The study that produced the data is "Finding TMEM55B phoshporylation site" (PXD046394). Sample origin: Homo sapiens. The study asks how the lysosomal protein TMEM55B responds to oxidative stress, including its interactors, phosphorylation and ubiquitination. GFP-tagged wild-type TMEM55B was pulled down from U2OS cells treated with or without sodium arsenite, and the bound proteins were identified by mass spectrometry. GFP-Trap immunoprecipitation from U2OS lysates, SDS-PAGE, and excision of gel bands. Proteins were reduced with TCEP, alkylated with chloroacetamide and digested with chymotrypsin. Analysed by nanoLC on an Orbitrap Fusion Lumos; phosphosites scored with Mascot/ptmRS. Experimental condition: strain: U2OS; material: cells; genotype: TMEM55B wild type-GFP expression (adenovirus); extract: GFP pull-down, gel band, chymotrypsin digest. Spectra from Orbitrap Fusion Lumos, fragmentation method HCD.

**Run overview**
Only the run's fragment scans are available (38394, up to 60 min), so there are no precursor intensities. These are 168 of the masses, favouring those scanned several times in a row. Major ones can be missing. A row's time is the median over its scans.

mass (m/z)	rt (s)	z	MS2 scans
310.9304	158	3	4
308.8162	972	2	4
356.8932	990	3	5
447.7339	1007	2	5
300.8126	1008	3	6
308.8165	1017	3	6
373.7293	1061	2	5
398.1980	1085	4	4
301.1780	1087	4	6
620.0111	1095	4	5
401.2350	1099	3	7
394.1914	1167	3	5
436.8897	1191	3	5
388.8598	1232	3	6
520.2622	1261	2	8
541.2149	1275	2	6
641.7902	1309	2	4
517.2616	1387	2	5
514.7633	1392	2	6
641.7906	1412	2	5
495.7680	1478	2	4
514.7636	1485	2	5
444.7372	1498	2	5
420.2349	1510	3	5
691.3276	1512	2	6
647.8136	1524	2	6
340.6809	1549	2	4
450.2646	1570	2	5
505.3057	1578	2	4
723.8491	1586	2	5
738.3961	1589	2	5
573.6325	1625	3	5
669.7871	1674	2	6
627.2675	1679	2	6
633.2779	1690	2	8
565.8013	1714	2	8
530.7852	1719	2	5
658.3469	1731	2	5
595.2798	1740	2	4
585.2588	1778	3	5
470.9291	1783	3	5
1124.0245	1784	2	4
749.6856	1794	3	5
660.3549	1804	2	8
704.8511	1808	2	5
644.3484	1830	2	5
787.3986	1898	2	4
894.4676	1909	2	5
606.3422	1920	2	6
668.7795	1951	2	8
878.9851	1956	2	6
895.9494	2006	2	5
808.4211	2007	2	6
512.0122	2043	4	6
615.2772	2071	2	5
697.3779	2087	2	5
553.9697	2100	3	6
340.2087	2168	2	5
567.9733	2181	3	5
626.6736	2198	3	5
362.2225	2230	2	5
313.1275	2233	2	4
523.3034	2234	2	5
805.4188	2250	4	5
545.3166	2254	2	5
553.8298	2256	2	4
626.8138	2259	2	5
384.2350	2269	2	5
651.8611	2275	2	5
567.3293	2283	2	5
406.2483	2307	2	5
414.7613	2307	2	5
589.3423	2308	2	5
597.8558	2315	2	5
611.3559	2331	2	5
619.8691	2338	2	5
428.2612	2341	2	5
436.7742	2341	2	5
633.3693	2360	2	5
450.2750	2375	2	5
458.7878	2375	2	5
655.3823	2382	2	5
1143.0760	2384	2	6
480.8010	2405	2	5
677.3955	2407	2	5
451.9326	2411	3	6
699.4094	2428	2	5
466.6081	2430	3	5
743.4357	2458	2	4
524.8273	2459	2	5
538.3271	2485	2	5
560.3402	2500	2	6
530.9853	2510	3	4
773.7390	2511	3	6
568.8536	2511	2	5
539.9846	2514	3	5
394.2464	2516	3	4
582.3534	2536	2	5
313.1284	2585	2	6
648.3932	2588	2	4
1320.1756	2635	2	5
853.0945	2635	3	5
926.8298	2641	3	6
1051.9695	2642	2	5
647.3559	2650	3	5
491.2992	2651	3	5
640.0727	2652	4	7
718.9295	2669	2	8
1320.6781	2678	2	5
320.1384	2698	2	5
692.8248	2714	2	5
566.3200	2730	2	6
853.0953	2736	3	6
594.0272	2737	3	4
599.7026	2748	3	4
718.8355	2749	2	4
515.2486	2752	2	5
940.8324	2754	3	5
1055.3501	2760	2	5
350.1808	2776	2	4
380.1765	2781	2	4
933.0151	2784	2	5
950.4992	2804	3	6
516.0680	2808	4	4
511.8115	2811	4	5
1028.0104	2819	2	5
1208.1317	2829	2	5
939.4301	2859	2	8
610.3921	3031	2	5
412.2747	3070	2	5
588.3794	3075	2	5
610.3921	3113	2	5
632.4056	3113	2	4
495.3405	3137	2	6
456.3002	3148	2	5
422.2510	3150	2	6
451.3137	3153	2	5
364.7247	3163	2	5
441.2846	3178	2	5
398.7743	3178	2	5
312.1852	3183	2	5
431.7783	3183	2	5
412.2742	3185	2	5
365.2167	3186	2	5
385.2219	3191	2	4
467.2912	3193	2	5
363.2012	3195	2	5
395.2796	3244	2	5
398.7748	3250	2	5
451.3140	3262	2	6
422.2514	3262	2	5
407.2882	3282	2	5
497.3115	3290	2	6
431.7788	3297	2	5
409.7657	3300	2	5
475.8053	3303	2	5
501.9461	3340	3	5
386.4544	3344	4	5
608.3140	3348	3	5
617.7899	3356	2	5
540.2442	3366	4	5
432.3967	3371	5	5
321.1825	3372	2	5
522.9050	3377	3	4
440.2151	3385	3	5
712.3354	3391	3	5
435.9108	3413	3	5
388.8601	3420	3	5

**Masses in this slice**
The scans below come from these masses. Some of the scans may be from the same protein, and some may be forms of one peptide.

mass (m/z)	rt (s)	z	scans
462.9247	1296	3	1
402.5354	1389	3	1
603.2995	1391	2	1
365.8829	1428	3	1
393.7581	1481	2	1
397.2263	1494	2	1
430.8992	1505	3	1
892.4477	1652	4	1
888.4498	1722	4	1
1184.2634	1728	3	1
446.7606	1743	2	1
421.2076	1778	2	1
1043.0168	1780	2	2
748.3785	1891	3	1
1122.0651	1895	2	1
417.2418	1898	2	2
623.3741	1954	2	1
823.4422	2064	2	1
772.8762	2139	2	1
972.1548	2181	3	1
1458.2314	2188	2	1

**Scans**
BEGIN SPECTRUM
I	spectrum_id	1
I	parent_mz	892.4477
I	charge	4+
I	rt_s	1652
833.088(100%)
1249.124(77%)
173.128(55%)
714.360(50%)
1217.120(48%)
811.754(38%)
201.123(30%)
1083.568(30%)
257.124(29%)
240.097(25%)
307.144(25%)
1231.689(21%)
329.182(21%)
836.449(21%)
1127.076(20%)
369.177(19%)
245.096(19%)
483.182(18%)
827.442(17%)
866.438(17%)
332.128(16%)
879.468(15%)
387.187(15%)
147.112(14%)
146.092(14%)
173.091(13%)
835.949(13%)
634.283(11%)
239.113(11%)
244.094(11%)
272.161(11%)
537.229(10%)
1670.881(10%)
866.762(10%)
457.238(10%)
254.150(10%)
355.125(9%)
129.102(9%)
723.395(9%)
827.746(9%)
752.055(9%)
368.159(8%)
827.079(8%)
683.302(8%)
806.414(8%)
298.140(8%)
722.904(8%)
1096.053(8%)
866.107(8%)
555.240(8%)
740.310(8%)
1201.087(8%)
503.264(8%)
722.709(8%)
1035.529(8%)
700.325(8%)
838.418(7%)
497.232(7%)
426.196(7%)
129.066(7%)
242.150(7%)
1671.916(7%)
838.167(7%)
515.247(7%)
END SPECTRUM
Interpretation: SLQQQDVTAVPM[+15.9949]SPSSHSPEGRPPPLLPGGPVC[+57.0215]K [99%]
Fragment ions: [(129.102, "y(1)-H2O"), (147.112, "y(1)"), (173.091, "internal-TA"), (173.128, "a(2)"), (201.123, "b(2)"), (242.150, "internal-LQ"), (244.094, "internal-QD"), (245.096, "internal-PM[+15.9949]"), (254.150, "internal-GPV"), (257.124, "internal-QQ"), (272.161, "internal-VTA"), (307.144, "y(2)"), (329.182, "b(3)"), (332.128, "internal-PM[+15.9949]S"), (387.187, "internal-DVTA"), (457.238, "b(4)"), (503.264, "y(4)"), (683.302, "b(6)-NH3"), (700.325, "b(6)"), (714.360, "y(7)"), (722.709, "y(21)+++"), (722.904, "y(14)++"), (827.442, "y(8)"), (833.088, "y(24)+++"), (835.949, "y(16)++"), (836.449, "y(16)++ isotope"), (866.107, "y(25)+++"), (866.438, "y(25)+++ isotope"), (879.468, "y(17)++"), (1083.568, "y(21)++"), (1127.076, "y(22)++"), (1217.120, "y(24)-CH4SO++"), (1231.689, "y(12)"), (1249.124, "y(24)++"), (1670.881, "y(16)")]

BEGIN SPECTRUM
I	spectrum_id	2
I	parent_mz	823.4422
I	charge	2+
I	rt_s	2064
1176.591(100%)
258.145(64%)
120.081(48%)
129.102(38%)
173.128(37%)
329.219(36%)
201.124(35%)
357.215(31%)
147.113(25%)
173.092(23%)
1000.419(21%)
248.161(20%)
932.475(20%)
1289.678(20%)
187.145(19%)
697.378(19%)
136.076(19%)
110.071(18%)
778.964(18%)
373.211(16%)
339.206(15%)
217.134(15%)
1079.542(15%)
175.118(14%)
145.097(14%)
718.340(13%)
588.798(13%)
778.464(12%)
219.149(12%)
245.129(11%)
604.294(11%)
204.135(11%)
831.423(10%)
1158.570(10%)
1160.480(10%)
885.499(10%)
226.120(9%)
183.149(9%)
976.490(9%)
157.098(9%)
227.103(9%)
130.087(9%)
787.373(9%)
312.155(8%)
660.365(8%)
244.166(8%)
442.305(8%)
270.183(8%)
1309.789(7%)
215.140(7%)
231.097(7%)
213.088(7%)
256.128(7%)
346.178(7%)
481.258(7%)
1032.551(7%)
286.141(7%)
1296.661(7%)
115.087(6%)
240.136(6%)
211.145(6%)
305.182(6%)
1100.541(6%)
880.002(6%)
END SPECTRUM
Interpretation: SLGVLPFTLNSGSPEK [99%]
Fragment ions: [(120.081, "imm(F)"), (129.102, "y(1)-H2O"), (130.087, "y(1)-NH3"), (147.113, "y(1)"), (157.098, "internal-GV"), (173.128, "a(2)"), (183.149, "internal-LP-CO"), (187.145, "internal-TL-CO"), (201.124, "b(2)"), (211.145, "internal-LP"), (215.140, "internal-TL"), (217.134, "internal-PF-CO"), (227.103, "internal-PE"), (240.136, "b(3)-H2O"), (245.129, "internal-PF"), (258.145, "b(3)"), (270.183, "internal-LGV"), (329.219, "a(4)"), (339.206, "b(4)-H2O"), (346.178, "internal-PFT"), (357.215, "b(4)"), (373.211, "y(3)"), (588.798, "y(11)++"), (604.294, "y(6)"), (718.340, "y(7)"), (831.423, "y(8)"), (932.475, "y(9)"), (1079.542, "y(10)"), (1158.570, "y(11)-H2O"), (1176.591, "y(11)"), (1289.678, "y(12)")]

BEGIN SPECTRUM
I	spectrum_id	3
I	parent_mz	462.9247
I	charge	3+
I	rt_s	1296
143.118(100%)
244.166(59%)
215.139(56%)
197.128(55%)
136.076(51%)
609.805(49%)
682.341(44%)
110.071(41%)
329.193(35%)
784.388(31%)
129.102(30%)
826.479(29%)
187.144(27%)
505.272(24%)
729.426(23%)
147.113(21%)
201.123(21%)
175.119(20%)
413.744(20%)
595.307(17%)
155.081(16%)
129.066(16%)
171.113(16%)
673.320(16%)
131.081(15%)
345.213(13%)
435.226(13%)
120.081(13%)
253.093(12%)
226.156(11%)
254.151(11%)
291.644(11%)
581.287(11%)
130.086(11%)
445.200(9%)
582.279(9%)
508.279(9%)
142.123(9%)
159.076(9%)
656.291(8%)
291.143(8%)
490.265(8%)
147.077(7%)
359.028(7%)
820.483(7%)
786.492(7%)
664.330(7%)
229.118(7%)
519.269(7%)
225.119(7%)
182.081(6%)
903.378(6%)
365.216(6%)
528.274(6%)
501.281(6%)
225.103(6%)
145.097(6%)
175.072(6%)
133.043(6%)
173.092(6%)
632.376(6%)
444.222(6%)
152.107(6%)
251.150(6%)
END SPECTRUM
Interpretation: LTASSTPPTLDRK [90%]
Fragment ions: [(129.102, "y(1)-H2O"), (130.086, "y(1)-NH3"), (147.113, "y(1)"), (187.144, "a(2)"), (197.128, "b(2)-H2O"), (215.139, "b(2)"), (365.216, "y(6)++"), (413.744, "y(7)++"), (632.376, "y(5)"), (729.426, "y(6)"), (826.479, "y(7)")]
Likely also present: EISSYTPK, 2+, precursor 462.74. Ions: y(2) 244.166, y(3) 345.213, y(4) 508.279, y(5) 595.307, y(6) 682.341

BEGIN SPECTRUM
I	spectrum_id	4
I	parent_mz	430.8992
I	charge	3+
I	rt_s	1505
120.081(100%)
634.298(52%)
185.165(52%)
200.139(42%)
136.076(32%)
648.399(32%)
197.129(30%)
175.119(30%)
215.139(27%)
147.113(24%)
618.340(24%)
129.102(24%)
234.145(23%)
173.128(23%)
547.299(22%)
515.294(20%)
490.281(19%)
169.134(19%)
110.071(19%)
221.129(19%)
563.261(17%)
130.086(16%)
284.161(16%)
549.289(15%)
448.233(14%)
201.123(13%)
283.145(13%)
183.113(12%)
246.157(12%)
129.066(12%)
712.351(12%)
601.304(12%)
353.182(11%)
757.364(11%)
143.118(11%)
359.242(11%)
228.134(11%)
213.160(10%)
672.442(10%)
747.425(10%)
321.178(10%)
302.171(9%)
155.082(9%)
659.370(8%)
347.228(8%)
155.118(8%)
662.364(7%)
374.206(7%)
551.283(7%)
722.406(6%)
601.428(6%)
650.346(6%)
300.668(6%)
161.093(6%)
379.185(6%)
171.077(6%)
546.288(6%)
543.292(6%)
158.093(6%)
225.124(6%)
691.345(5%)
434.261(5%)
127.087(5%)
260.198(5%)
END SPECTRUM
Interpretation: AGPVYSHTLAFK [90%]
Fragment ions: [(110.071, "imm(H)"), (120.081, "imm(F)"), (129.066, "b(2)"), (129.102, "y(1)-H2O"), (130.086, "y(1)-NH3"), (136.076, "imm(Y)"), (147.113, "y(1)"), (183.113, "y(3)++"), (712.351, "b(7)")]

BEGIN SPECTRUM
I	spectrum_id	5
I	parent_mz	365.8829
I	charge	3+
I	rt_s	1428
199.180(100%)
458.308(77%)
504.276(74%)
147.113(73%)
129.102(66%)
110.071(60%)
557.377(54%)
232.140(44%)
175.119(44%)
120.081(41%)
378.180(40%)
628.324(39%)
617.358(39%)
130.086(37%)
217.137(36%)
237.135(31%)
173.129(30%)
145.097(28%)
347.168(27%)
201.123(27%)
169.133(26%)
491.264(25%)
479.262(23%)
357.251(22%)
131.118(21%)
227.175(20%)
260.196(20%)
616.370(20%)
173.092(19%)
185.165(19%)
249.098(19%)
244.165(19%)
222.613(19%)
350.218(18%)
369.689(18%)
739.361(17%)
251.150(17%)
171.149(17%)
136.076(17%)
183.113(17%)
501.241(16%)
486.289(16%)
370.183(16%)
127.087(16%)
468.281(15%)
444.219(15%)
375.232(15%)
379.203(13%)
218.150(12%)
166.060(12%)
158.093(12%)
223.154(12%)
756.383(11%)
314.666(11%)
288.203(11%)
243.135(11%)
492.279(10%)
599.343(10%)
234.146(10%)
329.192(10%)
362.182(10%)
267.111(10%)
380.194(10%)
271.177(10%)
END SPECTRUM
Interpretation: ILLQHIC[+57.0215]AK [99%]
Fragment ions: [(110.071, "imm(H)"), (129.102, "y(1)-H2O"), (130.086, "y(1)-NH3"), (147.113, "y(1)"), (199.180, "a(2)"), (201.123, "y(2)-NH3"), (218.150, "y(2)"), (227.175, "b(2)"), (314.666, "y(5)++"), (370.183, "y(6)-NH3++"), (378.180, "y(3)"), (491.264, "y(4)"), (628.324, "y(5)"), (739.361, "y(6)-NH3"), (756.383, "y(6)")]
Likely also present: VHIEIGPDGR, 3+, precursor 364.86. Ions: y(1) 175.119, y(2) 232.140, b(2) 237.135, y(3) 347.168, b(3) 350.218, y(4) 444.219, b(4) 479.262, y(5) 501.241

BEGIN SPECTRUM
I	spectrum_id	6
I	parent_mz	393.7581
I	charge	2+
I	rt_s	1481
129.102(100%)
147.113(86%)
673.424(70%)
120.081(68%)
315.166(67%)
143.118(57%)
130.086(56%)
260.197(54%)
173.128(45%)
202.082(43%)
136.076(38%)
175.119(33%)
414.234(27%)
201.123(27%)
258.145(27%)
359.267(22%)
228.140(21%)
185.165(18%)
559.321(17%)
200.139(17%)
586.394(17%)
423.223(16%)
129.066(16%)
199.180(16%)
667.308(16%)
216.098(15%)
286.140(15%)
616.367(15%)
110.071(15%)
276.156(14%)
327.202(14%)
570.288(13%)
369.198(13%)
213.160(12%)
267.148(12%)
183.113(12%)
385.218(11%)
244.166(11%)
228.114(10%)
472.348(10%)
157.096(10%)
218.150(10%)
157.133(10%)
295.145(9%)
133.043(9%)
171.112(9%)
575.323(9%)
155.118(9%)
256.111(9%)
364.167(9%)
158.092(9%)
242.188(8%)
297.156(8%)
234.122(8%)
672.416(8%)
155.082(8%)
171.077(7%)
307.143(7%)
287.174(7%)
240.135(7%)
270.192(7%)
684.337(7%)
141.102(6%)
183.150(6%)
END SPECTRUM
Interpretation: LSNIVLK [98%]
Fragment ions: [(129.102, "y(1)-H2O"), (130.086, "y(1)-NH3"), (147.113, "y(1)"), (173.128, "a(2)"), (183.113, "b(2)-H2O"), (201.123, "b(2)"), (242.188, "y(2)-H2O"), (260.197, "y(2)"), (287.174, "a(3)"), (297.156, "b(3)-H2O"), (315.166, "b(3)"), (327.202, "internal-NIV"), (359.267, "y(3)"), (414.234, "internal-SNIV"), (472.348, "y(4)"), (586.394, "y(5)"), (673.424, "y(6)")]

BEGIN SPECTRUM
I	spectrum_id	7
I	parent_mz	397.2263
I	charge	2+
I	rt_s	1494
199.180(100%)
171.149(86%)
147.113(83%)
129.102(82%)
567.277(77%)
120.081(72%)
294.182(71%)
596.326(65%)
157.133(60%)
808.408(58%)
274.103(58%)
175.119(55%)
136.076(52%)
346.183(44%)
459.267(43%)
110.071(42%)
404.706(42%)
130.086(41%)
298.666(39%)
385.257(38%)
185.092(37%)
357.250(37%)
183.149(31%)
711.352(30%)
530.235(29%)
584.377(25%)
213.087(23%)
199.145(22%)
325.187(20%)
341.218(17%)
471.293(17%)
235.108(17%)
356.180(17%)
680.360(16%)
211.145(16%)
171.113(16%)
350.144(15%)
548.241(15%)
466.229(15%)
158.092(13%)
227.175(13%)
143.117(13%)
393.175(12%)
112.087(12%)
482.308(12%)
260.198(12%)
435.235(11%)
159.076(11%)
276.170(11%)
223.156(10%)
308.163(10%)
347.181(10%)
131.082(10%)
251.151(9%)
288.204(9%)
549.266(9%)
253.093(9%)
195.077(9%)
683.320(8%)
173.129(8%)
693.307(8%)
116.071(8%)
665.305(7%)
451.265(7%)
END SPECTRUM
Interpretation: LITGDFK [99%]
Fragment ions: [(120.081, "imm(F)"), (129.102, "y(1)-H2O"), (130.086, "y(1)-NH3"), (147.113, "y(1)"), (199.180, "a(2)"), (227.175, "b(2)"), (274.103, "internal-TGD"), (276.170, "y(2)-H2O"), (294.182, "y(2)"), (466.229, "y(4)"), (549.266, "y(5)-H2O"), (567.277, "y(5)"), (680.360, "y(6)")]

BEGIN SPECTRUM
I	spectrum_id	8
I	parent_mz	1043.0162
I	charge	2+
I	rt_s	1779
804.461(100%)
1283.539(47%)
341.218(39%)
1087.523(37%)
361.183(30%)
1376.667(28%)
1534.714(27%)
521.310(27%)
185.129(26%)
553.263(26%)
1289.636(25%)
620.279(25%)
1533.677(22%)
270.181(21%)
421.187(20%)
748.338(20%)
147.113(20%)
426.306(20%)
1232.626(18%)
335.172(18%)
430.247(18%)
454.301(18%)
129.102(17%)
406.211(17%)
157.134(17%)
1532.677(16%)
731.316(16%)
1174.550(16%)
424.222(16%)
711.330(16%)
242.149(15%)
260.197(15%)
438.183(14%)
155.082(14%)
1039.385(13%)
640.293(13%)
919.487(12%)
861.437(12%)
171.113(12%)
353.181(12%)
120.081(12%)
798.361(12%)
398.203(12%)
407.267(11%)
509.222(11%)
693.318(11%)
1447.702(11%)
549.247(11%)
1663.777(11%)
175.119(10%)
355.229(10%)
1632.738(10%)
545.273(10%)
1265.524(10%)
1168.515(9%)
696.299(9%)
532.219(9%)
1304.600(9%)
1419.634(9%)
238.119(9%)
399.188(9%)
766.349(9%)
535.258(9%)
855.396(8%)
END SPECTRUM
Interpretation: ALVGLVNDESPEIQAQC[+57.0215]NK [98%]
Fragment ions: [(129.102, "y(1)-H2O"), (147.113, "y(1)"), (157.134, "a(2)"), (185.129, "b(2)"), (270.181, "internal-LVG"), (341.218, "b(4)"), (421.187, "y(3)"), (426.306, "a(5)"), (454.301, "b(5)"), (532.219, "y(4)-NH3"), (535.258, "y(9)-H2O++"), (549.247, "y(4)"), (620.279, "y(5)"), (731.316, "y(6)-NH3"), (748.338, "y(6)"), (861.437, "y(7)"), (1087.523, "y(9)"), (1174.550, "y(10)"), (1532.677, "y(13)"), (1533.677, "y(13) isotope")]

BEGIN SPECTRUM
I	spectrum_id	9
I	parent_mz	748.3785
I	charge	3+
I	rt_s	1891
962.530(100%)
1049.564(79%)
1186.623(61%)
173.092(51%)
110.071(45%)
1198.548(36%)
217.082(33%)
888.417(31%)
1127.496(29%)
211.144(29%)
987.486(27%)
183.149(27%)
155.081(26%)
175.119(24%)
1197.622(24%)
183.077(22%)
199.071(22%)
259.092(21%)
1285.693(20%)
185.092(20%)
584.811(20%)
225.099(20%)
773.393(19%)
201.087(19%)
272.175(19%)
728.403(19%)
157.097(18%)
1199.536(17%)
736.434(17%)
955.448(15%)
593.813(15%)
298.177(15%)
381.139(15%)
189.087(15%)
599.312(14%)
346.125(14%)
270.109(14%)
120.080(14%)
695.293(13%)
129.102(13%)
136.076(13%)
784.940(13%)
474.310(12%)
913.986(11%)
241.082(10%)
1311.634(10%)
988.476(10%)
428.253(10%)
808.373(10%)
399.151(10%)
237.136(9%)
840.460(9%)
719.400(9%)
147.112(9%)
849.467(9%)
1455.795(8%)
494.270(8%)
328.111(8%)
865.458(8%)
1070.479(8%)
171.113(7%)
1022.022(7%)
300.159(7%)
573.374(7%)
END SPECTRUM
Interpretation: EASEEELGLVHSPEYVSLVR [99%]
Fragment ions: [(110.071, "imm(H)"), (136.076, "imm(Y)"), (157.097, "internal-SP-CO"), (171.113, "internal-LG"), (173.092, "a(2)"), (175.119, "y(1)"), (183.077, "b(2)-H2O"), (185.092, "internal-SP"), (189.087, "internal-SE-CO"), (199.071, "internal-SE-H2O"), (201.087, "b(2)"), (217.082, "internal-SE"), (225.099, "internal-HS"), (237.136, "internal-VH"), (241.082, "internal-EE-H2O"), (259.092, "internal-EE"), (270.109, "b(3)-H2O"), (328.111, "internal-SEE-H2O"), (346.125, "internal-SEE"), (399.151, "b(4)-H2O"), (573.374, "y(5)"), (584.811, "y(10)-H2O++"), (593.813, "y(10)++"), (728.403, "y(13)++"), (736.434, "y(6)"), (784.940, "y(14)++"), (840.460, "y(15)-H2O++"), (849.467, "y(15)++"), (913.986, "y(16)++"), (962.530, "y(8)"), (1022.022, "y(18)++"), (1049.564, "y(9)"), (1186.623, "y(10)"), (1285.693, "y(11)"), (1455.795, "y(13)")]

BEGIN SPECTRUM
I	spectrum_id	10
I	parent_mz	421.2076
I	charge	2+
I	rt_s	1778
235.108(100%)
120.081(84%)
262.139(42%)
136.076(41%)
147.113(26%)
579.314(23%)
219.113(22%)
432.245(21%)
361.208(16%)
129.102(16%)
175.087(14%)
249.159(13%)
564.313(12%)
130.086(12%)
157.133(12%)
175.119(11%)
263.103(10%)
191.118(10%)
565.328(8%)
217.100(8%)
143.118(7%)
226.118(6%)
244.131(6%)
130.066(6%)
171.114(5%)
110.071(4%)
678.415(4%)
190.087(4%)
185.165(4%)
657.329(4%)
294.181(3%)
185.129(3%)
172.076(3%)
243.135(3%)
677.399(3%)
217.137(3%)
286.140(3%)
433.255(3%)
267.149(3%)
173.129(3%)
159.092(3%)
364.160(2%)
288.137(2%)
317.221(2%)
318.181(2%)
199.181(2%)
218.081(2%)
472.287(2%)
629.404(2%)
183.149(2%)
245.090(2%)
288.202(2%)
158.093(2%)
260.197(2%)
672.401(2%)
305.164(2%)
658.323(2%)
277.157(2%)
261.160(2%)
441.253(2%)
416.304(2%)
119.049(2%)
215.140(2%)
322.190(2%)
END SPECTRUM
Interpretation: DFFAVDK [98%]
Fragment ions: [(120.081, "imm(F)"), (129.102, "y(1)-H2O"), (130.086, "y(1)-NH3"), (143.118, "internal-AV-CO"), (147.113, "y(1)"), (171.114, "internal-AV"), (191.118, "internal-FA-CO"), (219.113, "internal-FA"), (235.108, "a(2)"), (244.131, "y(2)-H2O"), (245.090, "b(2)-H2O"), (262.139, "y(2)"), (263.103, "b(2)"), (286.140, "internal-AVD"), (318.181, "internal-FAV"), (361.208, "y(3)"), (432.245, "y(4)"), (579.314, "y(5)")]

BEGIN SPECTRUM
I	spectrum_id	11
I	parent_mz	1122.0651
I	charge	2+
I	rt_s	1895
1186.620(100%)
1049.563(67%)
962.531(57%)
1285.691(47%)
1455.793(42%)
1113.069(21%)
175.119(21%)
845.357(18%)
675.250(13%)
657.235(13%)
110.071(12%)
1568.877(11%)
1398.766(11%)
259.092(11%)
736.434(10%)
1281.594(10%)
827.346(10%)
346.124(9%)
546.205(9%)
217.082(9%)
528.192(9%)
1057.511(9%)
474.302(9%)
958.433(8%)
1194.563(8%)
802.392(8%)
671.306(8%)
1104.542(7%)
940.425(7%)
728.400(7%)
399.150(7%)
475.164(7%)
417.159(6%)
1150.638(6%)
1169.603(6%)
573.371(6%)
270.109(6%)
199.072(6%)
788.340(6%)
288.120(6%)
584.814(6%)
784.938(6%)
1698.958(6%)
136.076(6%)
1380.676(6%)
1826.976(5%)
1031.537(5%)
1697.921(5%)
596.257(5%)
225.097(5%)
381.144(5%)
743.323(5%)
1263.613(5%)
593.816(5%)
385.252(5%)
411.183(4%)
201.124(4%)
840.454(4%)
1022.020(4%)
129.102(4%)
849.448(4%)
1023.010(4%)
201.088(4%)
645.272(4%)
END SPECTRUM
The same neutral mass as scan 9, at another charge and at about the same time. Recurring here: scan 9's y(9), y(10), y(10)++, y(11), y(13), y(13)++, y(14)++ and y(18)++.
Interpretation: EASEEELGLVHSPEYVSLVR [99%]
Fragment ions: [(110.071, "imm(H)"), (136.076, "imm(Y)"), (175.119, "y(1)"), (199.072, "internal-SE-H2O"), (201.088, "b(2)"), (201.124, "internal-SL"), (217.082, "internal-SE"), (225.097, "internal-HS"), (259.092, "internal-EE"), (270.109, "b(3)-H2O"), (288.120, "b(3)"), (346.124, "internal-SEE"), (399.150, "b(4)-H2O"), (417.159, "b(4)"), (474.302, "y(4)"), (475.164, "internal-SEEE"), (528.192, "b(5)-H2O"), (546.205, "b(5)"), (573.371, "y(5)"), (584.814, "y(10)-H2O++"), (593.816, "y(10)++"), (657.235, "b(6)-H2O"), (675.250, "b(6)"), (728.400, "y(13)++"), (736.434, "y(6)"), (784.938, "y(14)++"), (788.340, "b(7)"), (827.346, "b(8)-H2O"), (840.454, "y(15)-H2O++"), (845.357, "b(8)"), (940.425, "b(9)-H2O"), (958.433, "b(9)"), (962.531, "y(8)"), (1022.020, "y(18)++"), (1031.537, "y(9)-H2O"), (1049.563, "y(9)"), (1057.511, "b(10)"), (1113.069, "parent-H2O++"), (1169.603, "y(10)-NH3"), (1186.620, "y(10)"), (1194.563, "b(11)"), (1281.594, "b(12)"), (1285.691, "y(11)"), (1398.766, "y(12)"), (1455.793, "y(13)"), (1568.877, "y(14)"), (1697.921, "y(15)"), (1826.976, "y(16)")]

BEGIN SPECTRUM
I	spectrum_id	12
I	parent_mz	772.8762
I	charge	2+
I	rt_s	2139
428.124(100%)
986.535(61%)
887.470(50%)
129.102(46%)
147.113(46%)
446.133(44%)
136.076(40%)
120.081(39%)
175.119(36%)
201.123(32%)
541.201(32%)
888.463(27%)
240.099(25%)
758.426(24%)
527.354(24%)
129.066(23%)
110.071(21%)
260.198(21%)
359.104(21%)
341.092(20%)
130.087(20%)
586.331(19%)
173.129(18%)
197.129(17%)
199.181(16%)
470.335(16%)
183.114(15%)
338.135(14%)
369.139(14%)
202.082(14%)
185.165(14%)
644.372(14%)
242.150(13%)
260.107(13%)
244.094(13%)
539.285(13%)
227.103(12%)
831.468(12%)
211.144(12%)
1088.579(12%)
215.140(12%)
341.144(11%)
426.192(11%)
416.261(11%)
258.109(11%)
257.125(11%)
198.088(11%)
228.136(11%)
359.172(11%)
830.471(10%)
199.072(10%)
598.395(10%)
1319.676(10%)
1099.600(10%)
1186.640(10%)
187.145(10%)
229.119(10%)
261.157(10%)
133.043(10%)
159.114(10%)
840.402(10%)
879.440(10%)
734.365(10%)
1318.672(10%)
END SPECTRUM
Interpretation: C[+39.9949]SQSLVEC[+57.0215]AGPLLK [70%]; other [30%]
Fragment ions: [(129.102, "y(1)-H2O"), (130.087, "y(1)-NH3"), (133.043, "imm(C(cam))"), (147.113, "y(1)"), (260.198, "y(2)"), (341.092, "b(3)-H2O"), (359.104, "b(3)"), (428.124, "b(4)-H2O"), (446.133, "b(4)"), (470.335, "y(4)"), (527.354, "y(5)"), (541.201, "b(5)-H2O"), (598.395, "y(6)"), (758.426, "y(7)"), (887.470, "y(8)"), (986.535, "y(9)"), (1099.600, "y(10)"), (1186.640, "y(11)")]

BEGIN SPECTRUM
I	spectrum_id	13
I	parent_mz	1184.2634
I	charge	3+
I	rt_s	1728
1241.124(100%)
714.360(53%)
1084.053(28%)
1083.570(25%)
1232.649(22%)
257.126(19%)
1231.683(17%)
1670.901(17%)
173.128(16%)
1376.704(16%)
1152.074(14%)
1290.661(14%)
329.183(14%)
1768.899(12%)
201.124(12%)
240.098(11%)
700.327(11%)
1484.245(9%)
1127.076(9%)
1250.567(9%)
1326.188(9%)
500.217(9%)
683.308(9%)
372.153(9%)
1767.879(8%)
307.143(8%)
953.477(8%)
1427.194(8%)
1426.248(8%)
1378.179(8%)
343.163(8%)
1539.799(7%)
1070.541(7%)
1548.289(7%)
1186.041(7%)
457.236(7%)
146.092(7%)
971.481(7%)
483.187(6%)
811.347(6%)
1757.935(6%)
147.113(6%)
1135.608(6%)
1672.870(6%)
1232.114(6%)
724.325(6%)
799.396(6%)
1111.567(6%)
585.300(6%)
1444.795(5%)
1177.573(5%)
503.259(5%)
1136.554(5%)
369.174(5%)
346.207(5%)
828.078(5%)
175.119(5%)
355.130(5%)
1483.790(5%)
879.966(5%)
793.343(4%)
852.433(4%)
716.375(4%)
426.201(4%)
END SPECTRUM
Relative to scan 1, the neutral mass is about 15.99 Da lighter. Shared peaks include scan 1's y(1), y(2), y(4), y(7), y(12), y(16), y(21)++ and y(22)++. Shifted by that mass, divided by the ion's charge: that scan's y(24)++ to 1241.124.
Interpretation: SLQQQDVTAVPMSPSSHSPEGRPPPLLPGGPVC[+57.0215]K [99%]
Fragment ions: [(147.113, "y(1)"), (173.128, "a(2)"), (201.124, "b(2)"), (257.126, "internal-QQ"), (307.143, "y(2)"), (329.183, "b(3)"), (343.163, "internal-QDV"), (372.153, "internal-QQD"), (457.236, "b(4)"), (500.217, "internal-PMSPS"), (503.259, "y(4)"), (585.300, "b(5)"), (683.308, "b(6)-NH3"), (700.327, "b(6)"), (714.360, "y(7)"), (799.396, "b(7)"), (953.477, "b(9)-H2O"), (971.481, "b(9)"), (1070.541, "b(10)"), (1083.570, "y(21)++"), (1127.076, "y(22)++"), (1231.683, "y(12)"), (1232.114, "y(24)-H2O++"), (1241.124, "y(24)++"), (1290.661, "y(25)++"), (1326.188, "y(26)++"), (1376.704, "y(27)++"), (1426.248, "y(28)++"), (1444.795, "y(14)"), (1670.901, "y(16)"), (1757.935, "y(17)")]

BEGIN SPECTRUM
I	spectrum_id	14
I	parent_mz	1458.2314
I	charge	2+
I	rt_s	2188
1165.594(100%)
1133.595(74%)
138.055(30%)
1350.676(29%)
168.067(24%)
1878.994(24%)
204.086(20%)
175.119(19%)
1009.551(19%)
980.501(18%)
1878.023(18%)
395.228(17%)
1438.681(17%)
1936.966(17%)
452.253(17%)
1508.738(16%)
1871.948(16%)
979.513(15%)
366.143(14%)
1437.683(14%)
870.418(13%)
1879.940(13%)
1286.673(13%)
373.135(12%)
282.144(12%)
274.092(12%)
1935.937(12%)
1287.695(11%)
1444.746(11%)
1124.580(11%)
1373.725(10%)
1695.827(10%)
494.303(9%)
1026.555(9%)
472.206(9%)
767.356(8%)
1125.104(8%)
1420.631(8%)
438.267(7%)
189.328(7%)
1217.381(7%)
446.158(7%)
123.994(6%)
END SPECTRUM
Interpretation: VLN[+0.9840]GEAPPSLGPSSVASPEDVQALM[+15.9949]YLR selected as M+1 [90%]
Fragment ions: [(175.119, "y(1)"), (282.144, "internal-PPS"), (373.135, "internal-N[+0.9840]GEA"), (395.228, "internal-PPSL"), (452.253, "internal-PPSLG"), (472.206, "internal-EDVQ"), (979.513, "b(10)"), (1009.551, "y(8)"), (1124.580, "y(9)"), (1133.595, "b(12)"), (1165.594, "y(22)++"), (1286.673, "y(11)-CH4SO"), (1350.676, "y(11)"), (1444.746, "y(13)-CH4SO"), (1508.738, "y(13)"), (1871.948, "y(18)-CH4SO"), (1935.937, "y(18)")]

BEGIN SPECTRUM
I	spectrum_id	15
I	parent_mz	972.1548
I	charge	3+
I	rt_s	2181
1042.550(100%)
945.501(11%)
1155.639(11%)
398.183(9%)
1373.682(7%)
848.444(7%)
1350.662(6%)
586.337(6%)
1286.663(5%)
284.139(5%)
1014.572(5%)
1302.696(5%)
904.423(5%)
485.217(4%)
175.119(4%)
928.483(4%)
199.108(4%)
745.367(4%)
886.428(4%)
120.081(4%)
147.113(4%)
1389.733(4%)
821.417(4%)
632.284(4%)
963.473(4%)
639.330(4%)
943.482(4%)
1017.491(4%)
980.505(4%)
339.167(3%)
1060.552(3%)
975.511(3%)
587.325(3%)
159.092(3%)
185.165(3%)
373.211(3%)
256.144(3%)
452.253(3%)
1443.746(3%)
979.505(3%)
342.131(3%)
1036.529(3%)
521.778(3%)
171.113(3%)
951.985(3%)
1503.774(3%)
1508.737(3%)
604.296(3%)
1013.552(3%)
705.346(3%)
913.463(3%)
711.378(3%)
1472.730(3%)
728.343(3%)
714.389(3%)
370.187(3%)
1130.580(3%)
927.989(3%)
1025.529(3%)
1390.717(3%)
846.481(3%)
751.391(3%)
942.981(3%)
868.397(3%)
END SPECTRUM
Interpretation: VLN[+0.9840]GEAPPSLGPSSVASPEDVQALM[+15.9949]YLR [45%]; other [55%]
Fragment ions: [(175.119, "y(1)"), (185.165, "a(2)"), (711.378, "y(5)"), (846.481, "y(7)-CH4SO"), (979.505, "b(10)"), (980.505, "b(10) isotope"), (1036.529, "b(11)"), (1286.663, "y(11)-CH4SO"), (1350.662, "y(11)"), (1508.737, "y(13)")]

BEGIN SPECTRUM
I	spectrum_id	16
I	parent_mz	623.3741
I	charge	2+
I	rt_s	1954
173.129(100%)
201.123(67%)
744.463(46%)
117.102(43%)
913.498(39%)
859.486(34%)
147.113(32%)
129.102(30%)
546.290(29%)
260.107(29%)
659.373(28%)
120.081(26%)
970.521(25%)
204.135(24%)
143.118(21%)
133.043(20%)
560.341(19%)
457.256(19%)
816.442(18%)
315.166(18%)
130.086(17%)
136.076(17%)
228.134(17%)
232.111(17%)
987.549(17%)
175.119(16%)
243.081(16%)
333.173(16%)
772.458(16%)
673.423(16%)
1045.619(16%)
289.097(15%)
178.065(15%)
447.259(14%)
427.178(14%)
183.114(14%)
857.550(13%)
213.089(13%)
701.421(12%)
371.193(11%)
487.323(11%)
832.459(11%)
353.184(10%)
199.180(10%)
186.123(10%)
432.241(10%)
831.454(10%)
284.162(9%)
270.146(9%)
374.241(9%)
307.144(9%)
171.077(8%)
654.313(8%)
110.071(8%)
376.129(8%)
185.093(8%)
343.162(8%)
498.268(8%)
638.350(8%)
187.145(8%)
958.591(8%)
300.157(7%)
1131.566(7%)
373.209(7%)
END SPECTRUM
Interpretation: SLSTIAILNSVK [99%]
Fragment ions: [(129.102, "y(1)-H2O"), (130.086, "y(1)-NH3"), (147.113, "y(1)"), (173.129, "a(2)"), (183.114, "b(2)-H2O"), (201.123, "b(2)"), (270.146, "b(3)-H2O"), (315.166, "internal-LNS"), (371.193, "b(4)-H2O"), (373.209, "internal-STIA"), (447.259, "y(4)"), (560.341, "y(5)"), (673.423, "y(6)"), (744.463, "y(7)"), (857.550, "y(8)"), (958.591, "y(9)"), (1045.619, "y(10)")]

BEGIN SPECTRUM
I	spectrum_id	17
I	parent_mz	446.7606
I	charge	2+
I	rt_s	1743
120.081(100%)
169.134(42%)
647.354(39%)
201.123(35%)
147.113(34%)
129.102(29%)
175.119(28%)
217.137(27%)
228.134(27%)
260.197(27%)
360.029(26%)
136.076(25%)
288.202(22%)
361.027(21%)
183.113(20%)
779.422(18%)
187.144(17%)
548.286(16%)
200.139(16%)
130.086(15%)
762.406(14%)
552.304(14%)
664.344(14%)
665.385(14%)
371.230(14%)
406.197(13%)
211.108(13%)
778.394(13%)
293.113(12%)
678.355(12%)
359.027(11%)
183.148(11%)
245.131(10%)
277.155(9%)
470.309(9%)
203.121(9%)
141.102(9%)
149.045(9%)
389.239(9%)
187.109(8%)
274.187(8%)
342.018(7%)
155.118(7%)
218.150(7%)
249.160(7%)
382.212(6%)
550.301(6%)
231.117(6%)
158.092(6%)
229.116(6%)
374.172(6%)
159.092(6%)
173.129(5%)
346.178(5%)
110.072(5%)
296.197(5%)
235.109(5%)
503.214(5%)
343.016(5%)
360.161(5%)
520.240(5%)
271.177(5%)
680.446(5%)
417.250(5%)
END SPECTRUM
Interpretation: LNLYELK [99%]
Fragment ions: [(129.102, "y(1)-H2O"), (130.086, "y(1)-NH3"), (136.076, "imm(Y)"), (147.113, "y(1)"), (200.139, "a(2)"), (211.108, "b(2)-NH3"), (228.134, "b(2)"), (260.197, "y(2)"), (371.230, "y(3)-H2O"), (389.239, "y(3)"), (406.197, "internal-LYE"), (520.240, "internal-NLYE"), (552.304, "y(4)"), (665.385, "y(5)"), (762.406, "y(6)-NH3"), (779.422, "y(6)")]

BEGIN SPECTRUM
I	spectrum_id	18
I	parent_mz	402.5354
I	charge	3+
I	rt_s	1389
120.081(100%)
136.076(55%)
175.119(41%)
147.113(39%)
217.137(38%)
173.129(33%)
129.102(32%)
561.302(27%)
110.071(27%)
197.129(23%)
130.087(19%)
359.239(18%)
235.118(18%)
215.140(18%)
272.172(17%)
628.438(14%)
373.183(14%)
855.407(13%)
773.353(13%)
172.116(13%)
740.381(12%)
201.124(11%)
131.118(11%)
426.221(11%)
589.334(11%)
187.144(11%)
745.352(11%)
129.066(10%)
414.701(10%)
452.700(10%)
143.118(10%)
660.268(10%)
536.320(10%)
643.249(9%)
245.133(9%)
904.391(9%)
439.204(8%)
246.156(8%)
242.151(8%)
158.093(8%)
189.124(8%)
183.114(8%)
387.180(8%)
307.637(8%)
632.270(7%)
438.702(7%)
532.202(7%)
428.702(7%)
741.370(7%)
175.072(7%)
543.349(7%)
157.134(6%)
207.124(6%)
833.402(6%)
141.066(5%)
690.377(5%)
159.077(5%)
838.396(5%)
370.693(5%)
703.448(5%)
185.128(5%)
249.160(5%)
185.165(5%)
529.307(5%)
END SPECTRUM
Interpretation: MLQC[+57.0215]HPHLVA [90%]
Fragment ions: [(110.071, "imm(H)"), (189.124, "y(2)"), (217.137, "a(2)"), (245.133, "b(2)"), (452.700, "b(7)++"), (536.320, "y(5)"), (833.402, "y(7)"), (904.391, "b(7)")]

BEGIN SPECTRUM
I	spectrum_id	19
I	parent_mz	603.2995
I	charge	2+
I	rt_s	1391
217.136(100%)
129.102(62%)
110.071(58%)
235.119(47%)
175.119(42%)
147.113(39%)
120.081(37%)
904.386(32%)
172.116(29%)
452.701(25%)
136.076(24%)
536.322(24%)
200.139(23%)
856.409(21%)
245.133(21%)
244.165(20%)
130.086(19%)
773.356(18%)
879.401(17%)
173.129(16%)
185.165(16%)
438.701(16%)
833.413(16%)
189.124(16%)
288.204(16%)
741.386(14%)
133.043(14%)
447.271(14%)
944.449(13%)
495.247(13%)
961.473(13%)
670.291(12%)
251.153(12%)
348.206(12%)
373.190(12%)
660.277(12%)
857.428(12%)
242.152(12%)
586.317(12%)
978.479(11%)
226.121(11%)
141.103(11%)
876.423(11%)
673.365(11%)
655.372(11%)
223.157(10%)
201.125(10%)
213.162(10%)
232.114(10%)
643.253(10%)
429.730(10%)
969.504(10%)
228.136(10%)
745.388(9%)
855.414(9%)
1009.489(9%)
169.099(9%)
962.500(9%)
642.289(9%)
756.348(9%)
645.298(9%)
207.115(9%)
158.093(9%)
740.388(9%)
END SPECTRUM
The same neutral mass as scan 18, at another charge and at about the same time. Shared peaks include that scan's b(2), b(7), b(7)++, y(2), y(5) and y(7).
Interpretation: MLQC[+57.0215]HPHLVA [99%]
Fragment ions: [(110.071, "imm(H)"), (133.043, "imm(C(cam))"), (189.124, "y(2)"), (217.136, "a(2)"), (245.133, "b(2)"), (348.206, "internal-PHL"), (373.190, "b(3)"), (447.271, "internal-PHLV"), (452.701, "b(7)++"), (536.322, "y(5)"), (642.289, "a(5)"), (670.291, "b(5)"), (833.413, "y(7)"), (904.386, "b(7)"), (944.449, "y(8)-NH3"), (961.473, "y(8)")]

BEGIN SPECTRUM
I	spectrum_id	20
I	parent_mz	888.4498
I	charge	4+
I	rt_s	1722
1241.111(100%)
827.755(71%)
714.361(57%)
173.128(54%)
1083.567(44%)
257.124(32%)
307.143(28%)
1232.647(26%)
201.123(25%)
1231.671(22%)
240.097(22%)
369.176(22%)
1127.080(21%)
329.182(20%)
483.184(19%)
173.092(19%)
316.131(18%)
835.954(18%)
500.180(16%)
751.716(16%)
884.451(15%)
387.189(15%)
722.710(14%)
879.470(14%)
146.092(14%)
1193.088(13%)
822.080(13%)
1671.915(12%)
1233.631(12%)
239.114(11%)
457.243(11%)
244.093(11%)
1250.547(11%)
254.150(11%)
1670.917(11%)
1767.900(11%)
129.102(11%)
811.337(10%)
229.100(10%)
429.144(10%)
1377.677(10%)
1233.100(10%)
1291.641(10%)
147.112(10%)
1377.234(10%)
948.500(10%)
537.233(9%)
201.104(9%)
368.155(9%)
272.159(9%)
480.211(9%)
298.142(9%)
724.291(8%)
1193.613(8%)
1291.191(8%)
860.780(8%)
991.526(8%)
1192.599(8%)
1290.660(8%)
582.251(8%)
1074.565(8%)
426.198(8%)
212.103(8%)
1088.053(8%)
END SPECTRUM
Same neutral mass as scan 13, at another charge and at about the same time. Recurring here: that scan's y(2), y(7), y(12), y(16), y(21)++, y(22)++, y(24)++ and y(25)++.
Interpretation: SLQQQDVTAVPMSPSSHSPEGRPPPLLPGGPVC[+57.0215]K [90%]
Fragment ions: [(129.102, "y(1)-H2O"), (147.112, "y(1)"), (173.092, "internal-TA"), (173.128, "a(2)"), (201.104, "internal-PM-CO"), (201.123, "b(2)"), (212.103, "internal-PGG"), (229.100, "internal-PM"), (244.093, "internal-QD"), (254.150, "internal-GPV"), (257.124, "internal-QQ"), (272.159, "internal-VTA"), (307.143, "y(2)"), (316.131, "internal-PMS"), (329.182, "b(3)"), (387.189, "internal-DVTA"), (457.243, "b(4)"), (714.361, "y(7)"), (722.710, "y(21)+++"), (751.716, "y(22)+++"), (827.755, "y(24)+++"), (835.954, "y(16)++"), (860.780, "y(25)+++"), (879.470, "y(17)++"), (884.451, "y(26)+++"), (991.526, "y(19)++"), (1074.565, "y(21)-H2O++"), (1083.567, "y(21)++"), (1127.080, "y(22)++"), (1192.599, "y(23)++"), (1231.671, "y(12)"), (1241.111, "y(24)++"), (1290.660, "y(25)++"), (1670.917, "y(16)"), (1671.915, "y(16) isotope")]

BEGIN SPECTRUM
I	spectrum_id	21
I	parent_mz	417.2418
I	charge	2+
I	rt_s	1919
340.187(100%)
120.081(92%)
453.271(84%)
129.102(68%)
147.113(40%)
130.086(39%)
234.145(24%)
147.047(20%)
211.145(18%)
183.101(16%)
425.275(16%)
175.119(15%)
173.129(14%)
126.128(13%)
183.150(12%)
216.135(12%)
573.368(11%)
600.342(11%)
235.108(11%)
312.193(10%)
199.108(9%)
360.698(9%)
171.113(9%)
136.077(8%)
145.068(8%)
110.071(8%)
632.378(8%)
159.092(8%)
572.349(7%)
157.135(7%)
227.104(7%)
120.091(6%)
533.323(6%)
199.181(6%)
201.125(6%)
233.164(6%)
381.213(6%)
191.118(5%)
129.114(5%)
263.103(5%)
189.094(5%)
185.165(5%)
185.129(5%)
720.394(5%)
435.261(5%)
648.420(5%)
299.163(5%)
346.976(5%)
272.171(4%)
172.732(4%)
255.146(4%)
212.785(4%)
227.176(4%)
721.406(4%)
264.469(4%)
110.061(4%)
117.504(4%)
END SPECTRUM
Interpretation: unassigned

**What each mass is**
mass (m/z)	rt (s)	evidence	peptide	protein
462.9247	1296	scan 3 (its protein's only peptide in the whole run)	LTASSTPPTLDRK	XPO4 (rests on one peptide)
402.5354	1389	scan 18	MLQC[+57.0215]HPHLVA	HDAC10
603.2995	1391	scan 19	MLQC[+57.0215]HPHLVA	HDAC10
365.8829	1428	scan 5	ILLQHIC[+57.0215]AK	NCAPD3
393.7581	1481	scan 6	LSNIVLK	NCAPD3 (or a close relative)
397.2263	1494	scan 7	LITGDFK	TTI1
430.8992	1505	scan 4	AGPVYSHTLAFK	TTI1
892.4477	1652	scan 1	SLQQQDVTAVPM[+15.9949]SPSSHSPEGRPPPLLPGGPVC[+57.0215]K	HDAC10
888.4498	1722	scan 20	SLQQQDVTAVPMSPSSHSPEGRPPPLLPGGPVC[+57.0215]K	HDAC10
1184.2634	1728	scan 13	SLQQQDVTAVPMSPSSHSPEGRPPPLLPGGPVC[+57.0215]K	HDAC10
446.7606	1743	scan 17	LNLYELK	PSMB3
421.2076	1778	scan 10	DFFAVDK	NCAPD3
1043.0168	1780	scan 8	ALVGLVNDESPEIQAQC[+57.0215]NK	TTI1
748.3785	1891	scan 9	EASEEELGLVHSPEYVSLVR	HDAC10
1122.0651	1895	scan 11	EASEEELGLVHSPEYVSLVR	HDAC10
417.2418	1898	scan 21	no label	-
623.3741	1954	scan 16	SLSTIAILNSVK	NCAPD3
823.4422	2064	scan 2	SLGVLPFTLNSGSPEK	NCAPD3
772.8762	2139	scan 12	C[+39.9949]SQSLVEC[+57.0215]AGPLLK (uncertain)	TTI1, if the peptide is right
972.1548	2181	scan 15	VLN[+0.9840]GEAPPSLGPSSVASPEDVQALM[+15.9949]YLR (only a guess)	HDAC10, if the peptide is right
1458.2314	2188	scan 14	VLN[+0.9840]GEAPPSLGPSSVASPEDVQALM[+15.9949]YLR selected as M+1	HDAC10

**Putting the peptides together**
- Scans 1, 9, 11, 13, 14, 18, 19 and 20: 4 peptides of Polyamine deacetylase HDAC10 (HDAC10, Q969S8). These scans cover residues 54-73, 356-389, 624-651 and 660-669 of its 669 residues. Scan 15 may belong here too.
- Scans 2, 5, 6, 10 and 16: 5 peptides of Condensin-2 complex subunit D3 (NCAPD3, P42695). These scans cover residues 355-363, 835-841, 1240-1246, 1348-1359 and 1372-1387 of its 1498 residues. 1 of the peptides could also come from a close relative.
- Scans 4, 7 and 8: 3 peptides of TELO2-interacting protein 1 homolog (TTI1, O43156). These scans cover residues 220-226, 335-353 and 970-981 of its 1089 residues. Scan 12 may belong here too.